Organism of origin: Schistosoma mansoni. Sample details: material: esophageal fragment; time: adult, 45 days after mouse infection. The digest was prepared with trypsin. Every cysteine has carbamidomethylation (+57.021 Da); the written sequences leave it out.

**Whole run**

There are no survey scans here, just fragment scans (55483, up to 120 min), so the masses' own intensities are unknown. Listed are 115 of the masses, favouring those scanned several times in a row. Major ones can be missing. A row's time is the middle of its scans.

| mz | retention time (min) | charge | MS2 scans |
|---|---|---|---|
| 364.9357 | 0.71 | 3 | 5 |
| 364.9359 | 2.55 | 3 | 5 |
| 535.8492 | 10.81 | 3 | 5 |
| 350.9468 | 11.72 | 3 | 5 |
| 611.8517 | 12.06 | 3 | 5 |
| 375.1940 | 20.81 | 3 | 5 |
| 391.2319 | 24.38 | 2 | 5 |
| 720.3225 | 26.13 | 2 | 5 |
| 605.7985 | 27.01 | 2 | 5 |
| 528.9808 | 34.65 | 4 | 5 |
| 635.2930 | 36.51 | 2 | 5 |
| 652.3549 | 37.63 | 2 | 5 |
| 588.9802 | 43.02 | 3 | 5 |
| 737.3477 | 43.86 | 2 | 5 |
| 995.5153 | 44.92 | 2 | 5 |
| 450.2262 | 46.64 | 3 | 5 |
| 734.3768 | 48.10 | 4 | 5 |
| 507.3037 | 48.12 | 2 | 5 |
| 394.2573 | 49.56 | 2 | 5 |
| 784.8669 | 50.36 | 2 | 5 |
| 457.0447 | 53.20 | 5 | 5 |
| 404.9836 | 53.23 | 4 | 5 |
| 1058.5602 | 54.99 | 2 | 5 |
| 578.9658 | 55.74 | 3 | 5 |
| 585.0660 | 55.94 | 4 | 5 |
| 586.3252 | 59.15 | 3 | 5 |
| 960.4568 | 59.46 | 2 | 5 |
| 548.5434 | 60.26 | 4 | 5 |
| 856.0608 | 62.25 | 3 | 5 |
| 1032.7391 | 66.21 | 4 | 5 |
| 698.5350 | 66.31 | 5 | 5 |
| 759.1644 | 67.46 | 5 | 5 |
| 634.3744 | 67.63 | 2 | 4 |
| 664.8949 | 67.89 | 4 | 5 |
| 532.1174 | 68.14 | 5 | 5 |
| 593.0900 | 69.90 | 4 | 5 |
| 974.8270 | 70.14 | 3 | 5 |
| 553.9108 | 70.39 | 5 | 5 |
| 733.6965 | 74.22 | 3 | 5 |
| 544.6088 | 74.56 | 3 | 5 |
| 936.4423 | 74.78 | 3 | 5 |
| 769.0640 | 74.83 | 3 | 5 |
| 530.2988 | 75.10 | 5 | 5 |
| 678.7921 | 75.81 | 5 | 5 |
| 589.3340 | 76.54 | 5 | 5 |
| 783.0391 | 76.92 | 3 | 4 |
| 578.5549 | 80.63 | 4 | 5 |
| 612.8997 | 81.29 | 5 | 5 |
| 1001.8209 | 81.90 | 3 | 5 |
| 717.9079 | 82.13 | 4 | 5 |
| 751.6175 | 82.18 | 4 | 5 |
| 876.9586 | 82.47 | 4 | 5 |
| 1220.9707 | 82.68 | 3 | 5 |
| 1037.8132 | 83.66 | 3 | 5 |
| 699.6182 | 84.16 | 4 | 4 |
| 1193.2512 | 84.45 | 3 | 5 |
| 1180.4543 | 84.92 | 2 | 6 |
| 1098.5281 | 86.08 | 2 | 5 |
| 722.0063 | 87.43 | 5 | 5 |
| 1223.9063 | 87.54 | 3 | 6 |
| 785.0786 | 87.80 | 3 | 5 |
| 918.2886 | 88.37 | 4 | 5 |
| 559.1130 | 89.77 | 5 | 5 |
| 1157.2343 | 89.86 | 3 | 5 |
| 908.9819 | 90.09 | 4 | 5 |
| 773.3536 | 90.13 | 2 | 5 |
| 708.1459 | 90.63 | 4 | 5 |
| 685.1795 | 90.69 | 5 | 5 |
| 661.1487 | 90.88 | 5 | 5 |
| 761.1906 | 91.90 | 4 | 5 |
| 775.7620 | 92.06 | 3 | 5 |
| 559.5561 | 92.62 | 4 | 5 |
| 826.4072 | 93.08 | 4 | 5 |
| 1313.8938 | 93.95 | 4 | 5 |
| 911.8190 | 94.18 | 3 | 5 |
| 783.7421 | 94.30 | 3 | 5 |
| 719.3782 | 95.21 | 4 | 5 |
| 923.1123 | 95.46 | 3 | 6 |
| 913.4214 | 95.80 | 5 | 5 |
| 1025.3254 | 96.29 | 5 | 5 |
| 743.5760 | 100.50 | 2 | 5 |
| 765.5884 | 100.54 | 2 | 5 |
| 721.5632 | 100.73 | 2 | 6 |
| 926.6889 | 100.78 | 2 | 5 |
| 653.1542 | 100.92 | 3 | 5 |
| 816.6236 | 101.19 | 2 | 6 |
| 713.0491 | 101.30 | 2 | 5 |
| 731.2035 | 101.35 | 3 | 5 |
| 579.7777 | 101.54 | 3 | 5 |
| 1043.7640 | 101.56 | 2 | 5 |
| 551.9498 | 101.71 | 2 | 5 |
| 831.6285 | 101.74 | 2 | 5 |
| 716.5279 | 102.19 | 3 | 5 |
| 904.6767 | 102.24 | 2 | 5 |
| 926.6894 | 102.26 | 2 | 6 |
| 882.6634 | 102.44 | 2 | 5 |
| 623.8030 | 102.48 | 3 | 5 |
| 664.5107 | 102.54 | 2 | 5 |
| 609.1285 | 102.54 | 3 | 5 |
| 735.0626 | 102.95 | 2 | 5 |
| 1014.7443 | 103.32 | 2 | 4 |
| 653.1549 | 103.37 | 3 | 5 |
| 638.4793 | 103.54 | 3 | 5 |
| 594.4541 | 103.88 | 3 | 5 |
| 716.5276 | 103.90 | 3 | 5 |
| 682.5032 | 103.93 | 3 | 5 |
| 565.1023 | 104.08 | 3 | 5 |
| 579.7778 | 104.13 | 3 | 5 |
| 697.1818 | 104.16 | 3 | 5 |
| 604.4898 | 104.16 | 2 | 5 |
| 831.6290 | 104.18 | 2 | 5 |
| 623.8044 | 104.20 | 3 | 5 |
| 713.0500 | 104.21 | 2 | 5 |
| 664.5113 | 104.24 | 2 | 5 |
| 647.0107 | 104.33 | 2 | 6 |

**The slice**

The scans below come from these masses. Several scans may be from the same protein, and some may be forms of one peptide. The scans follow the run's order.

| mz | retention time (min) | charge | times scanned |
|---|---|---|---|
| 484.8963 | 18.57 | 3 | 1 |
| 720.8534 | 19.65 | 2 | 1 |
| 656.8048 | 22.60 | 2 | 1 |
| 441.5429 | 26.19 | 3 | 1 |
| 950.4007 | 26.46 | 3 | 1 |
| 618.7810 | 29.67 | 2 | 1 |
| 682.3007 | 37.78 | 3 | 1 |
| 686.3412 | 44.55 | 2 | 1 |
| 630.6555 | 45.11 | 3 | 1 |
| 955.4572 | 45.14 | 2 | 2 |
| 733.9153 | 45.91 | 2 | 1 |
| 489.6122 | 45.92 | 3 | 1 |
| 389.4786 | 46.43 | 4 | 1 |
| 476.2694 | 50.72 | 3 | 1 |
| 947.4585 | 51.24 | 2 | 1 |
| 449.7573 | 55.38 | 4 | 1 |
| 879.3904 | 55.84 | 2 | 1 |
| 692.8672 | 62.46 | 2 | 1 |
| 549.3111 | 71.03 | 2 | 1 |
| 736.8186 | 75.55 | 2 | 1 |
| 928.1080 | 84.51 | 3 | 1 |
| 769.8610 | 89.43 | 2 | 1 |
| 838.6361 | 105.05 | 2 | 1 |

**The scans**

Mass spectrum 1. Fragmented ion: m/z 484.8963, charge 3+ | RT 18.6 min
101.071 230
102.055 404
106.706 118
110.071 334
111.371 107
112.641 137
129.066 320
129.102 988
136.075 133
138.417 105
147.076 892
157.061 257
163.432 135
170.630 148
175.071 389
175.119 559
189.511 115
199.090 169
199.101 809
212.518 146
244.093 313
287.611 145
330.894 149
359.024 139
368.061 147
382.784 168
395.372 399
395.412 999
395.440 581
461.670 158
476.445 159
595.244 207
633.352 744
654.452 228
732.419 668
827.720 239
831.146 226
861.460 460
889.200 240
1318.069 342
Candidates, best first: {"SSSSDQEVCAVKR": "good, 90%"}
Fragment ions: a2 (147.076); y5 (633.352); y6 (732.419); y1 (175.119); y7 (861.460); imm E (102.055); b2 (175.071); b3-H2O (244.093); b2-H2O (157.061); imm Q (101.071)

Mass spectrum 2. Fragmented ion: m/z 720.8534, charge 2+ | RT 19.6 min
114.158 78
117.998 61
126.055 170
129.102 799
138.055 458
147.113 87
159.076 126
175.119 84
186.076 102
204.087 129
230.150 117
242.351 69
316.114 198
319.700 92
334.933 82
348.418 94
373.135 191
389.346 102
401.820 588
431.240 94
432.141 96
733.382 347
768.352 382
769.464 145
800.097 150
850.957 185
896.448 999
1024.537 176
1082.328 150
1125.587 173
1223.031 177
Candidates, best first: {"DAETKYEEATRK": "good, 90%"}
Fragment ions: y7 (896.448); y1-H2O (129.102); y6 (733.382); b3 (316.114); y8 (1024.537); y9 (1125.587); a2 (159.076); y1 (147.113)

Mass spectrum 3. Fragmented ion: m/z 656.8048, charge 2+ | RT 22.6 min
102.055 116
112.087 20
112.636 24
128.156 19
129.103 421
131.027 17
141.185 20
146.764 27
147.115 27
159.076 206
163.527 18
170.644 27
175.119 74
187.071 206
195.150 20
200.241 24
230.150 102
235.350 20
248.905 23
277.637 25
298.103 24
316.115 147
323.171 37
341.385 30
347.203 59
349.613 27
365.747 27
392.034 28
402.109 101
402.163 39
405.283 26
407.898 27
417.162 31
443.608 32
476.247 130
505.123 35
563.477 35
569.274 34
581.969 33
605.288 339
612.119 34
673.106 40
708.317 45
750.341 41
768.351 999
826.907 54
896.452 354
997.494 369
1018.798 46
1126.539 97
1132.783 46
Relative to scan 2, the neutral mass is about 128.10 Da lighter. Shared peaks include scan 2's b3. Shifted by that mass: that scan's y6 to 605.288 (y5 here), y7 to 768.351 (y6 here), y8 to 896.452 (y7 here), y9 to 997.494 (y8 here).
Candidates, best first: {"DAETKYEEATR": "firm, 99%"}
Fragment ions: y6 (768.351); y8 (997.494); y7 (896.452); y5 (605.288); b2 (187.071); a2 (159.076); b3 (316.115); y4 (476.247); imm E (102.055); int. TK (230.150); y9 (1126.539); y1 (175.119); y3 (347.203); b6 (708.317); y6-H2O (750.341); b4 (417.162); b3-H2O (298.103); imm R-NH3 (112.087)

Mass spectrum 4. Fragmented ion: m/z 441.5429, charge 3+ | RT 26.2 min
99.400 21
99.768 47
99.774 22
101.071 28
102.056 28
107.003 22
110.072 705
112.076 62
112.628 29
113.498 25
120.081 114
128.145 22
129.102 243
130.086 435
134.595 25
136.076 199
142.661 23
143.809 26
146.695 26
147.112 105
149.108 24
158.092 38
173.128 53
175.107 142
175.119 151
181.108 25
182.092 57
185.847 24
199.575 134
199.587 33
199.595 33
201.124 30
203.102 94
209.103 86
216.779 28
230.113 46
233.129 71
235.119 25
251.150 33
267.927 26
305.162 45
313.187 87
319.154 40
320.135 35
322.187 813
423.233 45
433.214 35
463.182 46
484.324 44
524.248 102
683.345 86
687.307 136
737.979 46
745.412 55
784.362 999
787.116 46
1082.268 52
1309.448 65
Candidates, best first: {"TTQAHPYSDFR": "firm, 99%"}
Fragment ions: y6 (784.362); y2 (322.187); imm H (110.072); imm Y (136.076); y1 (175.119); a2 (175.107); y5 (687.307); imm F (120.081); y4 (524.248); b2 (203.102); int. AH (209.103); int. TQ (230.113); int. PYSD (463.182); y2-NH3 (305.162); y1-NH3 (158.092); imm Q (101.071); int. HP (235.119); int. AH-CO (181.108)

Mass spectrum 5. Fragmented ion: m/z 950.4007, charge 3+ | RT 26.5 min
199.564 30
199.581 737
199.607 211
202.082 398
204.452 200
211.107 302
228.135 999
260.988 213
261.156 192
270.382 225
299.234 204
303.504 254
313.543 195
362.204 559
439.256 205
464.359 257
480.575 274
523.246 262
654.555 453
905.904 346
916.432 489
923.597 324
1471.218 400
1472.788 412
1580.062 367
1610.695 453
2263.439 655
Candidates, best first: {"LNSNSNSDNINHNIDDQSCTEDTNK": "tentative, 60%", "something else": "tentative, 40%"}
Fragment ions: b2 (228.135); y3 (362.204); b2-NH3 (211.107); y2 (261.156)

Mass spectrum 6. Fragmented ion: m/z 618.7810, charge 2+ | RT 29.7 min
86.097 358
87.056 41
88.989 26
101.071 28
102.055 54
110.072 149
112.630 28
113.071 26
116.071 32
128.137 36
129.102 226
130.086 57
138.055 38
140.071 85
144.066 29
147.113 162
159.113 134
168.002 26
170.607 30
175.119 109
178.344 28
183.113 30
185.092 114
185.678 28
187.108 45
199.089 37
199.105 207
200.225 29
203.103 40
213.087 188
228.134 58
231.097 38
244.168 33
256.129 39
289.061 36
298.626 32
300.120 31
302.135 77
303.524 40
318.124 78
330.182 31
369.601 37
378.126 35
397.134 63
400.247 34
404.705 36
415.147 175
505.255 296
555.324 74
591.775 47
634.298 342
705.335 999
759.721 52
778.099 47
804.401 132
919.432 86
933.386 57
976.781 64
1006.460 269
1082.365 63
Candidates, best first: {"ETSDVAEGICR": "firm, 99%"}
Fragment ions: y6 (705.335); imm L/I (86.097); y5 (634.298); y4 (505.255); y9 (1006.460); b2-H2O (213.087); b4-H2O (415.147); y7 (804.401); y1 (175.119); y8 (919.432); int. SDV (302.135); a1 (102.055); a2 (203.103); b2 (231.097); b3-H2O (300.120)

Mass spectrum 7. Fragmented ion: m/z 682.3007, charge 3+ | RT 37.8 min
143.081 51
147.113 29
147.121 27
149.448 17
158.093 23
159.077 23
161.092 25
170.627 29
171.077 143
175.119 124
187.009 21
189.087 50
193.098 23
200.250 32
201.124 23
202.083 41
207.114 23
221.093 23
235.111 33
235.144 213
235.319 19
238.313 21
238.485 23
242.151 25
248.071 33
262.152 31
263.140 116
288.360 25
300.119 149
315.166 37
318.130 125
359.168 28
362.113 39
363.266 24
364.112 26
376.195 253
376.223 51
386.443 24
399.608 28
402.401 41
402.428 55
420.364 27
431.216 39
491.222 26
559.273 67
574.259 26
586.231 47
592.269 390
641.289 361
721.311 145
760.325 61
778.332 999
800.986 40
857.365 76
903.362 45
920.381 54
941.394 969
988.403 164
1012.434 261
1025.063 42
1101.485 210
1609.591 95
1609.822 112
Candidates, best first: {"STEIQCSNLAYGETDNSR": "firm, 99%"}
Fragment ions: y7 (778.332); y8 (941.394); y5 (592.269); y9 (1012.434); y3 (376.195); b3-H2O (300.119); y6 (721.311); b2-H2O (171.077); b3 (318.130); y1 (175.119); b5 (559.273); y7-H2O (760.325); b8 (920.381); b2 (189.087); int. SN (202.083); b4 (431.216); int. CSN (362.113); int. SNL (315.166); int. CS (248.071); y2 (262.152); y3-NH3 (359.168); y5-H2O (574.259); y4 (491.222); int. IQ (242.151); a2 (161.092); int. YG (221.093); y1-NH3 (158.093); int. YG-CO (193.098)

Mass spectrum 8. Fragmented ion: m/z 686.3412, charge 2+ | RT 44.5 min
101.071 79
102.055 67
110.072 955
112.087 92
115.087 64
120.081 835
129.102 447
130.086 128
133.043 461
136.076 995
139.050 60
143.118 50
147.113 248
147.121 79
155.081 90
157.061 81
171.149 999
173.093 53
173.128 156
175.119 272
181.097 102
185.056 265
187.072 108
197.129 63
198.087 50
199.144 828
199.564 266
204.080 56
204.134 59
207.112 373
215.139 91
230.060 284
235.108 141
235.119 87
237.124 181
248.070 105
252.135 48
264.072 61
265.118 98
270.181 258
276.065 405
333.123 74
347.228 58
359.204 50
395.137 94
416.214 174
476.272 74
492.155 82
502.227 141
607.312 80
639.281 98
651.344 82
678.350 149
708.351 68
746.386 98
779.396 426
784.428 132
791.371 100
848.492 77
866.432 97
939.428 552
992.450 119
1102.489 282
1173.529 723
Candidates, best first: {"VVAYCTAMESIK": "good, 90%"}
Fragment ions: a2 (171.149); imm Y (136.076); b2 (199.144); y10 (1173.529); y8 (939.428); imm C(cam) (133.043); y1-H2O (129.102); y7 (779.396); int. AY-CO (207.112); y9 (1102.489); b3 (270.181); y1 (147.113); y6 (678.350); int. AY (235.108); y1-NH3 (130.086); int. AYC (395.137); int. TA-H2O (155.081); y5 (607.312); int. CTA (333.123); y4 (476.272); imm E (102.055); y3 (347.228); int. TA (173.093)

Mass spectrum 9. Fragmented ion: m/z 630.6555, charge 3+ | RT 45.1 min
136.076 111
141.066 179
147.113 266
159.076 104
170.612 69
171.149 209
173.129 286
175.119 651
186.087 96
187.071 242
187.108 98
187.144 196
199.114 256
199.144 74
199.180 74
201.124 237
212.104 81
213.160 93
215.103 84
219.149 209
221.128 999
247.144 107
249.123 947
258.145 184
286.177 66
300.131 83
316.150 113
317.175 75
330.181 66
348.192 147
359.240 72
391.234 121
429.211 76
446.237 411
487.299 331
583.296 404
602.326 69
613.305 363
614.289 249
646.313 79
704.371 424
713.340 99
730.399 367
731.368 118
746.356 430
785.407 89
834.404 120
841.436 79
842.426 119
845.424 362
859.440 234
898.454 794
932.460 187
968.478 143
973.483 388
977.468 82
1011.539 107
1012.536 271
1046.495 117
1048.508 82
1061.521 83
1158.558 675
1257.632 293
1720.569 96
Candidates, best first: {"ADVTFVVGQNIYHGNQK": "firm, 99%"}
Fragment ions: y10 (1158.558); y6 (746.356); y4 (446.237); y5 (583.296); y8 (973.483); y11 (1257.632); y1 (147.113); b2 (187.071); y7 (859.440); a3 (258.145); int. VTF (348.192); y7-NH3 (842.426); int. DVT (316.150); imm Y (136.076); a2 (159.076); int. GQN (300.131); y4-NH3 (429.211); int. VTF-H2O (330.181)

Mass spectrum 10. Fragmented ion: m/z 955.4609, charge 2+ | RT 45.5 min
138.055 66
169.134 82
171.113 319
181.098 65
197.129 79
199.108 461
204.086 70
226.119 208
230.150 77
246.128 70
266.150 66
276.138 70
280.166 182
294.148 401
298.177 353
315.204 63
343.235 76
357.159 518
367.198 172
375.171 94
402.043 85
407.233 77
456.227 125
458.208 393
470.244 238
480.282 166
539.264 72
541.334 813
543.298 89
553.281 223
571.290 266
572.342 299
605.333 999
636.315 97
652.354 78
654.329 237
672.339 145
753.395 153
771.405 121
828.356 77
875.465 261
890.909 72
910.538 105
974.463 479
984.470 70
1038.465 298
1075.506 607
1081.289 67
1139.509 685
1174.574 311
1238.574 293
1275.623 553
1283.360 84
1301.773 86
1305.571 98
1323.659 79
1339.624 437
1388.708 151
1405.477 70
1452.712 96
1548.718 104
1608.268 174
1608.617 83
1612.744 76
Candidates, best first: {"TPVCLTVTGCSEPTIM[Oxidation]K": "firm, 99%"}
Fragment ions: y5 (605.333); y5-CH4SO (541.334); y10 (1139.509); y10-CH4SO (1075.506); y12-CH4SO (1275.623); int. PVC (357.159); y9-CH4SO (974.463); b2 (199.108); y12 (1339.624); y2 (294.148); b4 (458.208); b3 (298.177); a2 (171.113); y11-CH4SO (1174.574); y9 (1038.465); y11 (1238.574); b5 (571.290); int. PVCL (470.244); b6-H2O (654.329); b5-H2O (553.281); b3-H2O (280.166); b7-H2O (753.395); y13-CH4SO (1388.708); b6 (672.339); b7 (771.405); b12 (1305.571); y13 (1452.712); int. CLT (375.171); a5 (543.298); int. PV-CO (169.134); int. PV (197.129); y3 (407.233); y2-CH4SO (230.150); y3-CH4SO (343.235); y14 (1612.744); y2-H2O (276.138); b2-H2O (181.098)

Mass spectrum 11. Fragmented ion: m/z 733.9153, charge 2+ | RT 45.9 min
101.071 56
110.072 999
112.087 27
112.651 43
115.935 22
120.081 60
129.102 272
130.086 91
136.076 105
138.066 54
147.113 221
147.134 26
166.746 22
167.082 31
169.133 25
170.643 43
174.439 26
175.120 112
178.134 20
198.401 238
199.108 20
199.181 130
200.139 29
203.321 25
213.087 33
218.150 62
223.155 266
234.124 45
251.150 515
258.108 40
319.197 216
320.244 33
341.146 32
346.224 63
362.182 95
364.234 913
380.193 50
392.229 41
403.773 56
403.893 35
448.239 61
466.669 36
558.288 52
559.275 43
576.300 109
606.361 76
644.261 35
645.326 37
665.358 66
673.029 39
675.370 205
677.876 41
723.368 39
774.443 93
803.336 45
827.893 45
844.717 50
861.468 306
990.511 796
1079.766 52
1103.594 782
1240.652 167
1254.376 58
Candidates, best first: {"ILHLESVVQETAK": "firm, 99%"}
Fragment ions: imm H (110.072); b3 (364.234); y9 (990.511); y10 (1103.594); int. LH (251.150); y8 (861.468); y1-H2O (129.102); int. LH-CO (223.155); y1 (147.113); y3 (319.197); y6 (675.370); y11 (1240.652); a2 (199.181); y5 (576.300); int. HLE-H2O (362.182); y7 (774.443); y1-NH3 (130.086); b5 (606.361); b3-H2O (346.224); y2 (218.150); y4 (448.239); imm Q (101.071); y5-H2O (558.288); int. HLE (380.193); y5-NH3 (559.275); int. QE (258.108); y2-H2O (200.139)

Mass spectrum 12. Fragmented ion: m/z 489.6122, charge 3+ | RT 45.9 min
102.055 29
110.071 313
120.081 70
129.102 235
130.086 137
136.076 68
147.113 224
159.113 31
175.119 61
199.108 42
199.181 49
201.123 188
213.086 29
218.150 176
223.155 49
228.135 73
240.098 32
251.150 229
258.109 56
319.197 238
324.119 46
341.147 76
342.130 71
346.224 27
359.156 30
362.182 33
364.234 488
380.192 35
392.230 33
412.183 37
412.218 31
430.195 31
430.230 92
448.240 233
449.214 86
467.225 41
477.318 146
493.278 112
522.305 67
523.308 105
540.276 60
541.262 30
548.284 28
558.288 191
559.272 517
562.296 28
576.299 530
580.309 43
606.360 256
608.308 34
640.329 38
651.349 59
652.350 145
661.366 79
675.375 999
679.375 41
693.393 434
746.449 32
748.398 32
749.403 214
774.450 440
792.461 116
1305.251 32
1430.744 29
Same neutral mass as scan 11, at another charge and at about the same time. Recurring here: that scan's b3, b5, y1, y2, y3, y4 and y5.
Candidates, best first: {"ILHLESVVQETAK": "firm, 99%"}
Fragment ions: y5 (576.299); y5-NH3 (559.272); b3 (364.234); b6 (693.393); imm H (110.071); b5 (606.360); y3 (319.197); y1-H2O (129.102); y4 (448.240); int. LH (251.150); y1 (147.113); y5-H2O (558.288); y2-NH3 (201.123); y2 (218.150); b4 (477.318); b12-NH3 2+ (652.350); y1-NH3 (130.086); b7 (792.461); int. LHLE (493.278); y4-H2O (430.230); int. QET-H2O (341.147); int. VQ (228.135); int. QE (258.109); a2 (199.181); int. LH-CO (223.155); int. HLES (467.225); int. HLE (380.192); int. HLE-H2O (362.182); int. QE-H2O (240.098); int. QETA (430.195); int. QET (359.156); imm E (102.055); b3-H2O (346.224)

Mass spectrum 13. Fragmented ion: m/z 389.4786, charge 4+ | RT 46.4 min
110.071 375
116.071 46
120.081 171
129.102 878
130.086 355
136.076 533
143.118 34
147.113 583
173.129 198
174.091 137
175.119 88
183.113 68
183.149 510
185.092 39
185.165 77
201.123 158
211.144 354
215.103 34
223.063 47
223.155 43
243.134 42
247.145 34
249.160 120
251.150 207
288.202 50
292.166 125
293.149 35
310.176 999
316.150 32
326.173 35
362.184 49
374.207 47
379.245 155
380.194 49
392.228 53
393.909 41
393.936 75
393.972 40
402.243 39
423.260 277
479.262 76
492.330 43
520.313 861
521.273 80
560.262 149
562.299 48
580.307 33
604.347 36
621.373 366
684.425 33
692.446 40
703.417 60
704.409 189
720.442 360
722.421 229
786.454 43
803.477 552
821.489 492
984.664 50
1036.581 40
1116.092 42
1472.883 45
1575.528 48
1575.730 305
Candidates, best first: {"KLHLEVTVDPIYK": "firm, 99%"}
Fragment ions: y2 (310.176); y1-H2O (129.102); y4 (520.313); y1 (147.113); b7-H2O (803.477); imm Y (136.076); int. PI-CO (183.149); b7 (821.489); imm H (110.071); b5 (621.373); b6 (720.442); y1-NH3 (130.086); int. PI (211.144); y3 (423.260); int. LH (251.150); int. VT-CO (173.129); int. VT (201.123); b3 (379.245); y2-H2O (292.166); int. HLEV (479.262); int. VT-H2O (183.113); b6-NH3 (703.417); int. HLE-H2O (362.184); int. HLE (380.194); int. PIY (374.207); int. LH-CO (223.155); b4 (492.330); int. LE (243.134); a6 (692.446); b7-H2O 2+ (402.243); b5-NH3 (604.347); int. DPI (326.173); y2-NH3 (293.149); int. VD (215.103); int. TVD (316.150)

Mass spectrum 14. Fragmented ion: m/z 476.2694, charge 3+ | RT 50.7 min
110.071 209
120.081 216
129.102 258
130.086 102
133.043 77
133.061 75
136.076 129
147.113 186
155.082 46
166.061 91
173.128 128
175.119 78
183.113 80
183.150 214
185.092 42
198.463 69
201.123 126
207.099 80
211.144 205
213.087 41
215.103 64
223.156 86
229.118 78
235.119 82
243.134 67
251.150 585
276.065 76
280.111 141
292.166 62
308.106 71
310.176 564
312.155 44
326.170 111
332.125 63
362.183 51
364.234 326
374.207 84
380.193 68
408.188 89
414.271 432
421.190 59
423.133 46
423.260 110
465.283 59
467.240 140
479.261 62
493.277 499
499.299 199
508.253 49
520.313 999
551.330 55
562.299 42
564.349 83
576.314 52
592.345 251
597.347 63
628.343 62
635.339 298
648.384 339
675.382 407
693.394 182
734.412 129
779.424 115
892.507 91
Against scan 13, this peptide measures about 128.10 Da lighter. Recurring here: scan 13's y1, y2, y3 and y4. Moved by the same mass: scan 13's b3 to 251.150 (b2 here), b4 to 364.234 (b3 here), b5 to 493.277 (b4 here), b6 to 592.345 (b5 here), b7 to 693.394 (b6 here).
Candidates, best first: {"LHLEVTVDPIYK": "firm, 99%"}
Fragment ions: y4 (520.313); b2 (251.150); y2 (310.176); b4 (493.277); b6-H2O (675.382); b3 (364.234); y5 (635.339); y1-H2O (129.102); b5 (592.345); int. PI-CO (183.150); imm H (110.071); int. PI (211.144); y1 (147.113); b6 (693.394); imm Y (136.076); y6 (734.412); int. VT-CO (173.128); int. VT (201.123); int. DPI (326.170); y3 (423.260); y1-NH3 (130.086); a2 (223.156); int. PIY (374.207); a5 (564.349); int. VT-H2O (183.113); int. EV (229.118); int. HLE (380.193); int. LE (243.134); int. VD (215.103); y2-H2O (292.166); int. HLEV (479.261); a4 (465.283); int. HLE-H2O (362.183); int. VDP (312.155); int. DP-CO (185.092); int. DP (213.087)

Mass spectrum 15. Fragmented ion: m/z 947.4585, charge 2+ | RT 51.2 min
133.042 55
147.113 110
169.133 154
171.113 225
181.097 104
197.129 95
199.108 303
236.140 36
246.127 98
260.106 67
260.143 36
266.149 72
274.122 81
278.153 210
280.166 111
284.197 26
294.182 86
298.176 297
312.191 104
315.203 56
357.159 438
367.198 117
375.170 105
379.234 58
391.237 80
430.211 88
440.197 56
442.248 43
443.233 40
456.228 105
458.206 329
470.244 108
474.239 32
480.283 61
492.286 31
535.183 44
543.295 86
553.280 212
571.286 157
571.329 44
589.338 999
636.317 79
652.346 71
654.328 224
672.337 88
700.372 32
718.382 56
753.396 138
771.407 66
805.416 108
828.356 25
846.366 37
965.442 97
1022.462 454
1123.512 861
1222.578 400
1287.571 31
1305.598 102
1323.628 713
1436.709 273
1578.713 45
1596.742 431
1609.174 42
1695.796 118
Against scan 10, this peptide measures about 16.00 Da lighter. Shared peaks include that scan's b2, b3, b4, b5, b6 and b7. Moved by the same mass: that scan's y3 to 391.237, y5 to 589.338, y9 to 1022.462, y10 to 1123.512, y11 to 1222.578.
Candidates, best first: {"TPVCLTVTGCSEPTIMK": "firm, 99%"}
Fragment ions: y5 (589.338); y10 (1123.512); y12 (1323.628); y9 (1022.462); int. PVC (357.159); y14 (1596.742); y11 (1222.578); b4 (458.206); b2 (199.108); b3 (298.176); y13 (1436.709); a2 (171.113); b6-H2O (654.328); b5-H2O (553.280); y2 (278.153); b5 (571.286); int. PV-CO (169.133); b7-H2O (753.396); y15 (1695.796); b3-H2O (280.166); y1 (147.113); int. PVCL (470.244); y7 (805.416); int. CLT (375.170); int. PTI (312.191); b2-H2O (181.097); int. CL-CO (246.127); y8 (965.442); int. PV (197.129); b6 (672.337); a4 (430.211); a5 (543.295); int. PTI-H2O (294.182); int. CL (274.122); y3 (391.237); int. VC (260.106); b7 (771.407); b4-H2O (440.197); y6 (718.382); imm C(cam) (133.042); y5-H2O (571.329); int. PTIM (443.233); y2-H2O (260.143); y6-H2O (700.372); int. VCLT (474.239); b12-H2O (1287.571); y4 (492.286)

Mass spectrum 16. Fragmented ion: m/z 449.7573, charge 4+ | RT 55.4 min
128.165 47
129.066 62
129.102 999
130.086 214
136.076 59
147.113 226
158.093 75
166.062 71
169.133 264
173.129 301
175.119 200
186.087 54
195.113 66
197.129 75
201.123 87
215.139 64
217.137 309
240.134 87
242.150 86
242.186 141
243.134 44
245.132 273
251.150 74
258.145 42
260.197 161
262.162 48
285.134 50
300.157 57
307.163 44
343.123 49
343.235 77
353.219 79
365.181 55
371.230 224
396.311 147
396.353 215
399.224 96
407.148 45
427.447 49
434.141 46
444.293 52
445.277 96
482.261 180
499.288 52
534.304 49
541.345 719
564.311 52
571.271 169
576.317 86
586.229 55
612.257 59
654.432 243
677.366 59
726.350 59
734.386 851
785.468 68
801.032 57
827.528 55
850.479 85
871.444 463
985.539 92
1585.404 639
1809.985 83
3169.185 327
Candidates, best first: {"LKELQSIIHGTMGQLK": "firm, 98%"}
Fragment ions: y1-H2O (129.102); y7 (734.386); y8 (871.444); y1 (147.113); b3 (371.230); y1-NH3 (130.086); y2 (260.197); b2 (242.186); y4 (445.277); y5 (576.317); b3-H2O (353.219); a3 (343.235); y6 (677.366); int. KELQ (499.288)

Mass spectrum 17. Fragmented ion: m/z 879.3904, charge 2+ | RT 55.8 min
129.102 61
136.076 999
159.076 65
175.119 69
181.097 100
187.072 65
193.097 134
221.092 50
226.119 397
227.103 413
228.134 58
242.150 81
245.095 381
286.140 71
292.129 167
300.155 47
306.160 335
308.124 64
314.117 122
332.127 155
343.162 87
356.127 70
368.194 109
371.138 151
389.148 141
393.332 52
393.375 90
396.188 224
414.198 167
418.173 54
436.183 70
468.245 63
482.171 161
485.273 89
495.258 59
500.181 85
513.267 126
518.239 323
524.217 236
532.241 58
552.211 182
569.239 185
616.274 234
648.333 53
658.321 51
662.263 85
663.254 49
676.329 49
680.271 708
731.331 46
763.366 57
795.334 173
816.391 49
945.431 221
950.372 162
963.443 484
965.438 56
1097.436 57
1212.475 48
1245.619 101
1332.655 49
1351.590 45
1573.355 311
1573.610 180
Candidates, best first: {"AGLGDVYSAEPM[Oxidation]SGYQP": "good, 90%"}
Fragment ions: imm Y (136.076); y6-H2O (680.271); b10 (963.443); y2-NH3 (227.103); y2-H2O (226.119); b5-H2O (396.188); b10-H2O (945.431); int. PM[Oxidation]SGY (552.211); y7 (795.334); b5 (414.198); int. PM[Oxidation]S (332.127); int. PM[Oxidation]SG (389.148); b6 (513.267); int. PM[Oxidation]S-H2O (314.117); a6 (485.273); int. GLGD (343.162); b3 (242.150); int. LGD (286.140); int. SGYQ (436.183); int. SGY (308.124); b6-H2O (495.258); int. GLG (228.134); b8 (763.366); a7 (648.333); b7-H2O (658.321); b7 (676.329); b9-H2O (816.391); b14 (1351.590)

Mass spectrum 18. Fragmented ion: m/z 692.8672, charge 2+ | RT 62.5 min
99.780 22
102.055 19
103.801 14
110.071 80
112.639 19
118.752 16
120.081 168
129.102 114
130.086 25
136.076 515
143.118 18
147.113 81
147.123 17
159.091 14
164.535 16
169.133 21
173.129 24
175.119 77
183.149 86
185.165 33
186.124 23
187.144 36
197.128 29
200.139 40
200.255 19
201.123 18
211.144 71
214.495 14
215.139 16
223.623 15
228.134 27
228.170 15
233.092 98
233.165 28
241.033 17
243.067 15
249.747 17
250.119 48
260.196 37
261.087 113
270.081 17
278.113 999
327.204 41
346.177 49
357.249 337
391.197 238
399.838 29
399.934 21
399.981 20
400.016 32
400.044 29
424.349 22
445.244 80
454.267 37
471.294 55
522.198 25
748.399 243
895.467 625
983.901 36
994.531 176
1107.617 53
Candidates, best first: {"YNLVFGGYNPLK": "firm, 99%"}
Fragment ions: b2 (278.113); y8 (895.467); imm Y (136.076); y3 (357.249); y7 (748.399); b3 (391.197); y9 (994.531); imm F (120.081); y1-H2O (129.102); b2-NH3 (261.087); int. PL-CO (183.149); y1 (147.113); int. PL (211.144); y4 (471.294); y10 (1107.617); a2 (250.119); int. NLV (327.204); int. NL-CO (200.139); y4-NH3 (454.267); y2 (260.196); int. NL (228.134); y1-NH3 (130.086)

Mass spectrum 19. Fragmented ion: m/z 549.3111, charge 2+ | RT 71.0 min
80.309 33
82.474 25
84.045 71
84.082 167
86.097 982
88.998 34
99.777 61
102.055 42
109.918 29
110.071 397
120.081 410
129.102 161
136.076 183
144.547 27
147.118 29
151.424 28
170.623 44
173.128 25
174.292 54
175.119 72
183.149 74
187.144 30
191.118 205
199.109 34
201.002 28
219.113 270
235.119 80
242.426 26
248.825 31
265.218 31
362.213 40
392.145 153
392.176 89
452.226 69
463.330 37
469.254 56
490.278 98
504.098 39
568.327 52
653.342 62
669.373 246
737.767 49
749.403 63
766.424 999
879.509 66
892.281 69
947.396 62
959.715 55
Candidates, best first: {"FALPTVFFR": "firm, 99%"}
Fragment ions: y6 (766.424); imm L/I (86.097); imm F (120.081); b2 (219.113); y5 (669.373); a2 (191.118); y1 (175.119); y3-NH3 (452.226); y7 (879.509); y6-NH3 (749.403); y3 (469.254); y4 (568.327); int. PT (199.109)

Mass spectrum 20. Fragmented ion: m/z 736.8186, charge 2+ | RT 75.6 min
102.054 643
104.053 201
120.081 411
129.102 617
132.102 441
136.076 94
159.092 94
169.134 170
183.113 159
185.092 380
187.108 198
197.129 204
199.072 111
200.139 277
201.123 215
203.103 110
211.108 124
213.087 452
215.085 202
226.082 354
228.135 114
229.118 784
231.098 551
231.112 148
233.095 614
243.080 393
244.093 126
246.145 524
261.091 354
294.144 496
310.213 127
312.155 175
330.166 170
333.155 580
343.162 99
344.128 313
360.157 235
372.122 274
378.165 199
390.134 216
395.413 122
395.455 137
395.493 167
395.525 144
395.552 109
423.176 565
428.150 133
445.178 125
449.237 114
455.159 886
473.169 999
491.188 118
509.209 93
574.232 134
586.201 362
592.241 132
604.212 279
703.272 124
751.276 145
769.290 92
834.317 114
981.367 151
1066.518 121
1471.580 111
Candidates, best first: {"EMETMFTEVENI": "firm, 99%"}
Fragment ions: b4-H2O (473.169); y2-NH3 (229.118); a1 (102.054); a2 (233.095); y2 (246.145); y1 (132.102); imm F (120.081); b2-H2O (243.080); b2 (261.091); b5-H2O (604.212); b3-H2O (372.122); int. FTE-H2O (360.157); b3 (390.134); imm M (104.053); int. FTE (378.165); int. TEV-H2O (312.155); int. TEV (330.166); b8-H2O (981.367); b6-H2O (751.276); y2-H2O (228.135); int. VEN (343.162); int. ETMF (509.209); b6 (769.290)

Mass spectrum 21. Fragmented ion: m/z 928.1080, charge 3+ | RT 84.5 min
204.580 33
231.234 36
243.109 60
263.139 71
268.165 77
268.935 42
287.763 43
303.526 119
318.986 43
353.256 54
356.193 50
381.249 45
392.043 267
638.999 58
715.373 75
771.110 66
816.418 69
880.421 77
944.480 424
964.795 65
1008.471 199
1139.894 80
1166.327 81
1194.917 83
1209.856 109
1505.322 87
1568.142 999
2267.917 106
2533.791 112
Candidates, best first: unknown

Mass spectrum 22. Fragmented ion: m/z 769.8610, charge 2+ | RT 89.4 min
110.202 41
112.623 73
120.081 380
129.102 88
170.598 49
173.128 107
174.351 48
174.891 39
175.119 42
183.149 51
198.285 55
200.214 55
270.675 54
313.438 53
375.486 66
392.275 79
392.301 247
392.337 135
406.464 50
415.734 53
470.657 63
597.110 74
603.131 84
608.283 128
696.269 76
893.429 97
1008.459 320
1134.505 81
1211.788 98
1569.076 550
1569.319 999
Candidates, best first: {"[Acetyl]-MFPIDWVCTTAR": "good, 90%"}
Fragment ions: imm F (120.081); y8 (1008.459); y5 (608.283); y7 (893.429); y1 (175.119)

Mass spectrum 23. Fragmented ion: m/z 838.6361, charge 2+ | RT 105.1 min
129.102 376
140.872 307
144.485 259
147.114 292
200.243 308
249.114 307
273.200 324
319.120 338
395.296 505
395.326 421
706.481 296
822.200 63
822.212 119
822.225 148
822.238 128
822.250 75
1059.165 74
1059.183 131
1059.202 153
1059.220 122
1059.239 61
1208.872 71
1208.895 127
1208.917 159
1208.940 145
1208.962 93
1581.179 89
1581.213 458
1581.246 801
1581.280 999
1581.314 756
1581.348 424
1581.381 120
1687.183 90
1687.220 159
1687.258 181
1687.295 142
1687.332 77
Candidates, best first: unidentified

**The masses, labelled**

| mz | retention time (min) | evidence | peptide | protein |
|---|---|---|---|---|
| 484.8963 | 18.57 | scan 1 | SSSSDQEVCAVKR | Protein-tyrosine-phosphatase (A0A3Q0KEX7) |
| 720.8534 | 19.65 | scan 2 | DAETKYEEATRK | Tropomyosin II isoform 16 (S5TM20) |
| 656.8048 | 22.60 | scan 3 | DAETKYEEATR | Tropomyosin II isoform 16 (S5TM20) |
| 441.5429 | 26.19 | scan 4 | TTQAHPYSDFR | Phosphatidylinositol-4-phosphate 5-kinase type I, putative (A0A5K4F5M1) |
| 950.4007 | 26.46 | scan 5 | LNSNSNSDNINHNIDDQSCTEDTNK (uncertain) | Protein-tyrosine-phosphatase (A0A3Q0KEX7), if the peptide is right |
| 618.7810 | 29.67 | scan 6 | ETSDVAEGICR | Integral membrane protein (G4LWW4) |
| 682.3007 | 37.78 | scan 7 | STEIQCSNLAYGETDNSR | MARVEL domain-containing protein (A0A146MJ29) |
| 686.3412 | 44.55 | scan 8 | VVAYCTAMESIK | Phosphatidylinositol-4-phosphate 5-kinase type I, putative (A0A5K4F5M1) |
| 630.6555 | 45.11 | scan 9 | ADVTFVVGQNIYHGNQK | BTB domain-containing protein (A0A5K4F8A7) |
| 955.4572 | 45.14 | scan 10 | TPVCLTVTGCSEPTIM[Oxidation]K | Putative heat shock protein (G4V8X9) |
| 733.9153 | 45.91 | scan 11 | ILHLESVVQETAK | Tropomyosin II isoform 16 (S5TM20) |
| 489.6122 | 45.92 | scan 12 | ILHLESVVQETAK | Tropomyosin II isoform 16 (S5TM20) |
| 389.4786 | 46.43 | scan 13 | KLHLEVTVDPIYK | Putative heat shock protein (G4V8X9) |
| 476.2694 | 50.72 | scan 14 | LHLEVTVDPIYK | Putative heat shock protein (G4V8X9) |
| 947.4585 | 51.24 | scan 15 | TPVCLTVTGCSEPTIMK | Putative heat shock protein (G4V8X9) |
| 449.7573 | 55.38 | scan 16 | LKELQSIIHGTMGQLK | Tropomyosin II isoform 16 (S5TM20) |
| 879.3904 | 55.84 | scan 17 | AGLGDVYSAEPM[Oxidation]SGYQP | MARVEL domain-containing protein (A0A146MJ29) |
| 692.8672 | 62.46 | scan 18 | YNLVFGGYNPLK | BTB domain-containing protein (A0A5K4F8A7) |
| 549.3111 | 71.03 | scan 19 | FALPTVFFR | Integral membrane protein (G4LWW4) |
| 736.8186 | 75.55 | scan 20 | EMETMFTEVENI | Tropomyosin II isoform 16 (S5TM20) |
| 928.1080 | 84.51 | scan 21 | not assigned | - |
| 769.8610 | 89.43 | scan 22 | [Acetyl]-MFPIDWVCTTAR | MARVEL domain-containing protein (A0A146MJ29) |
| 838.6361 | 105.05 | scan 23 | not assigned | - |

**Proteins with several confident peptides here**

- Scans 2, 3, 11, 12, 16 and 20: 5 peptides of Tropomyosin II isoform 16 (S5TM20). These scans cover residues 89-101, 105-116, 138-153 and 221-232 of its 232 residues.
- Scans 4 and 8: 2 peptides of Phosphatidylinositol-4-phosphate 5-kinase type I, putative (A0A5K4F5M1). These scans cover residues 105-115 and 447-458 of its 976 residues.
- Scans 6 and 19: 2 peptides of Integral membrane protein (G4LWW4). These scans cover residues 67-75 and 585-595 of its 928 residues.
- Scans 7, 17 and 22: 3 peptides of MARVEL domain-containing protein (c5980_g1_i1, A0A146MJ29). These scans cover residues 1-12, 167-184 and 224-240 of its 240 residues.
- Scans 9 and 18: 2 peptides of BTB domain-containing protein (A0A5K4F8A7). These scans cover residues 41-57 and 959-970 of its 983 residues.
- Scans 10, 13, 14 and 15: 3 peptides of Putative heat shock protein (G4V8X9). These scans cover residues 366-382 and 389-401 of its 467 residues.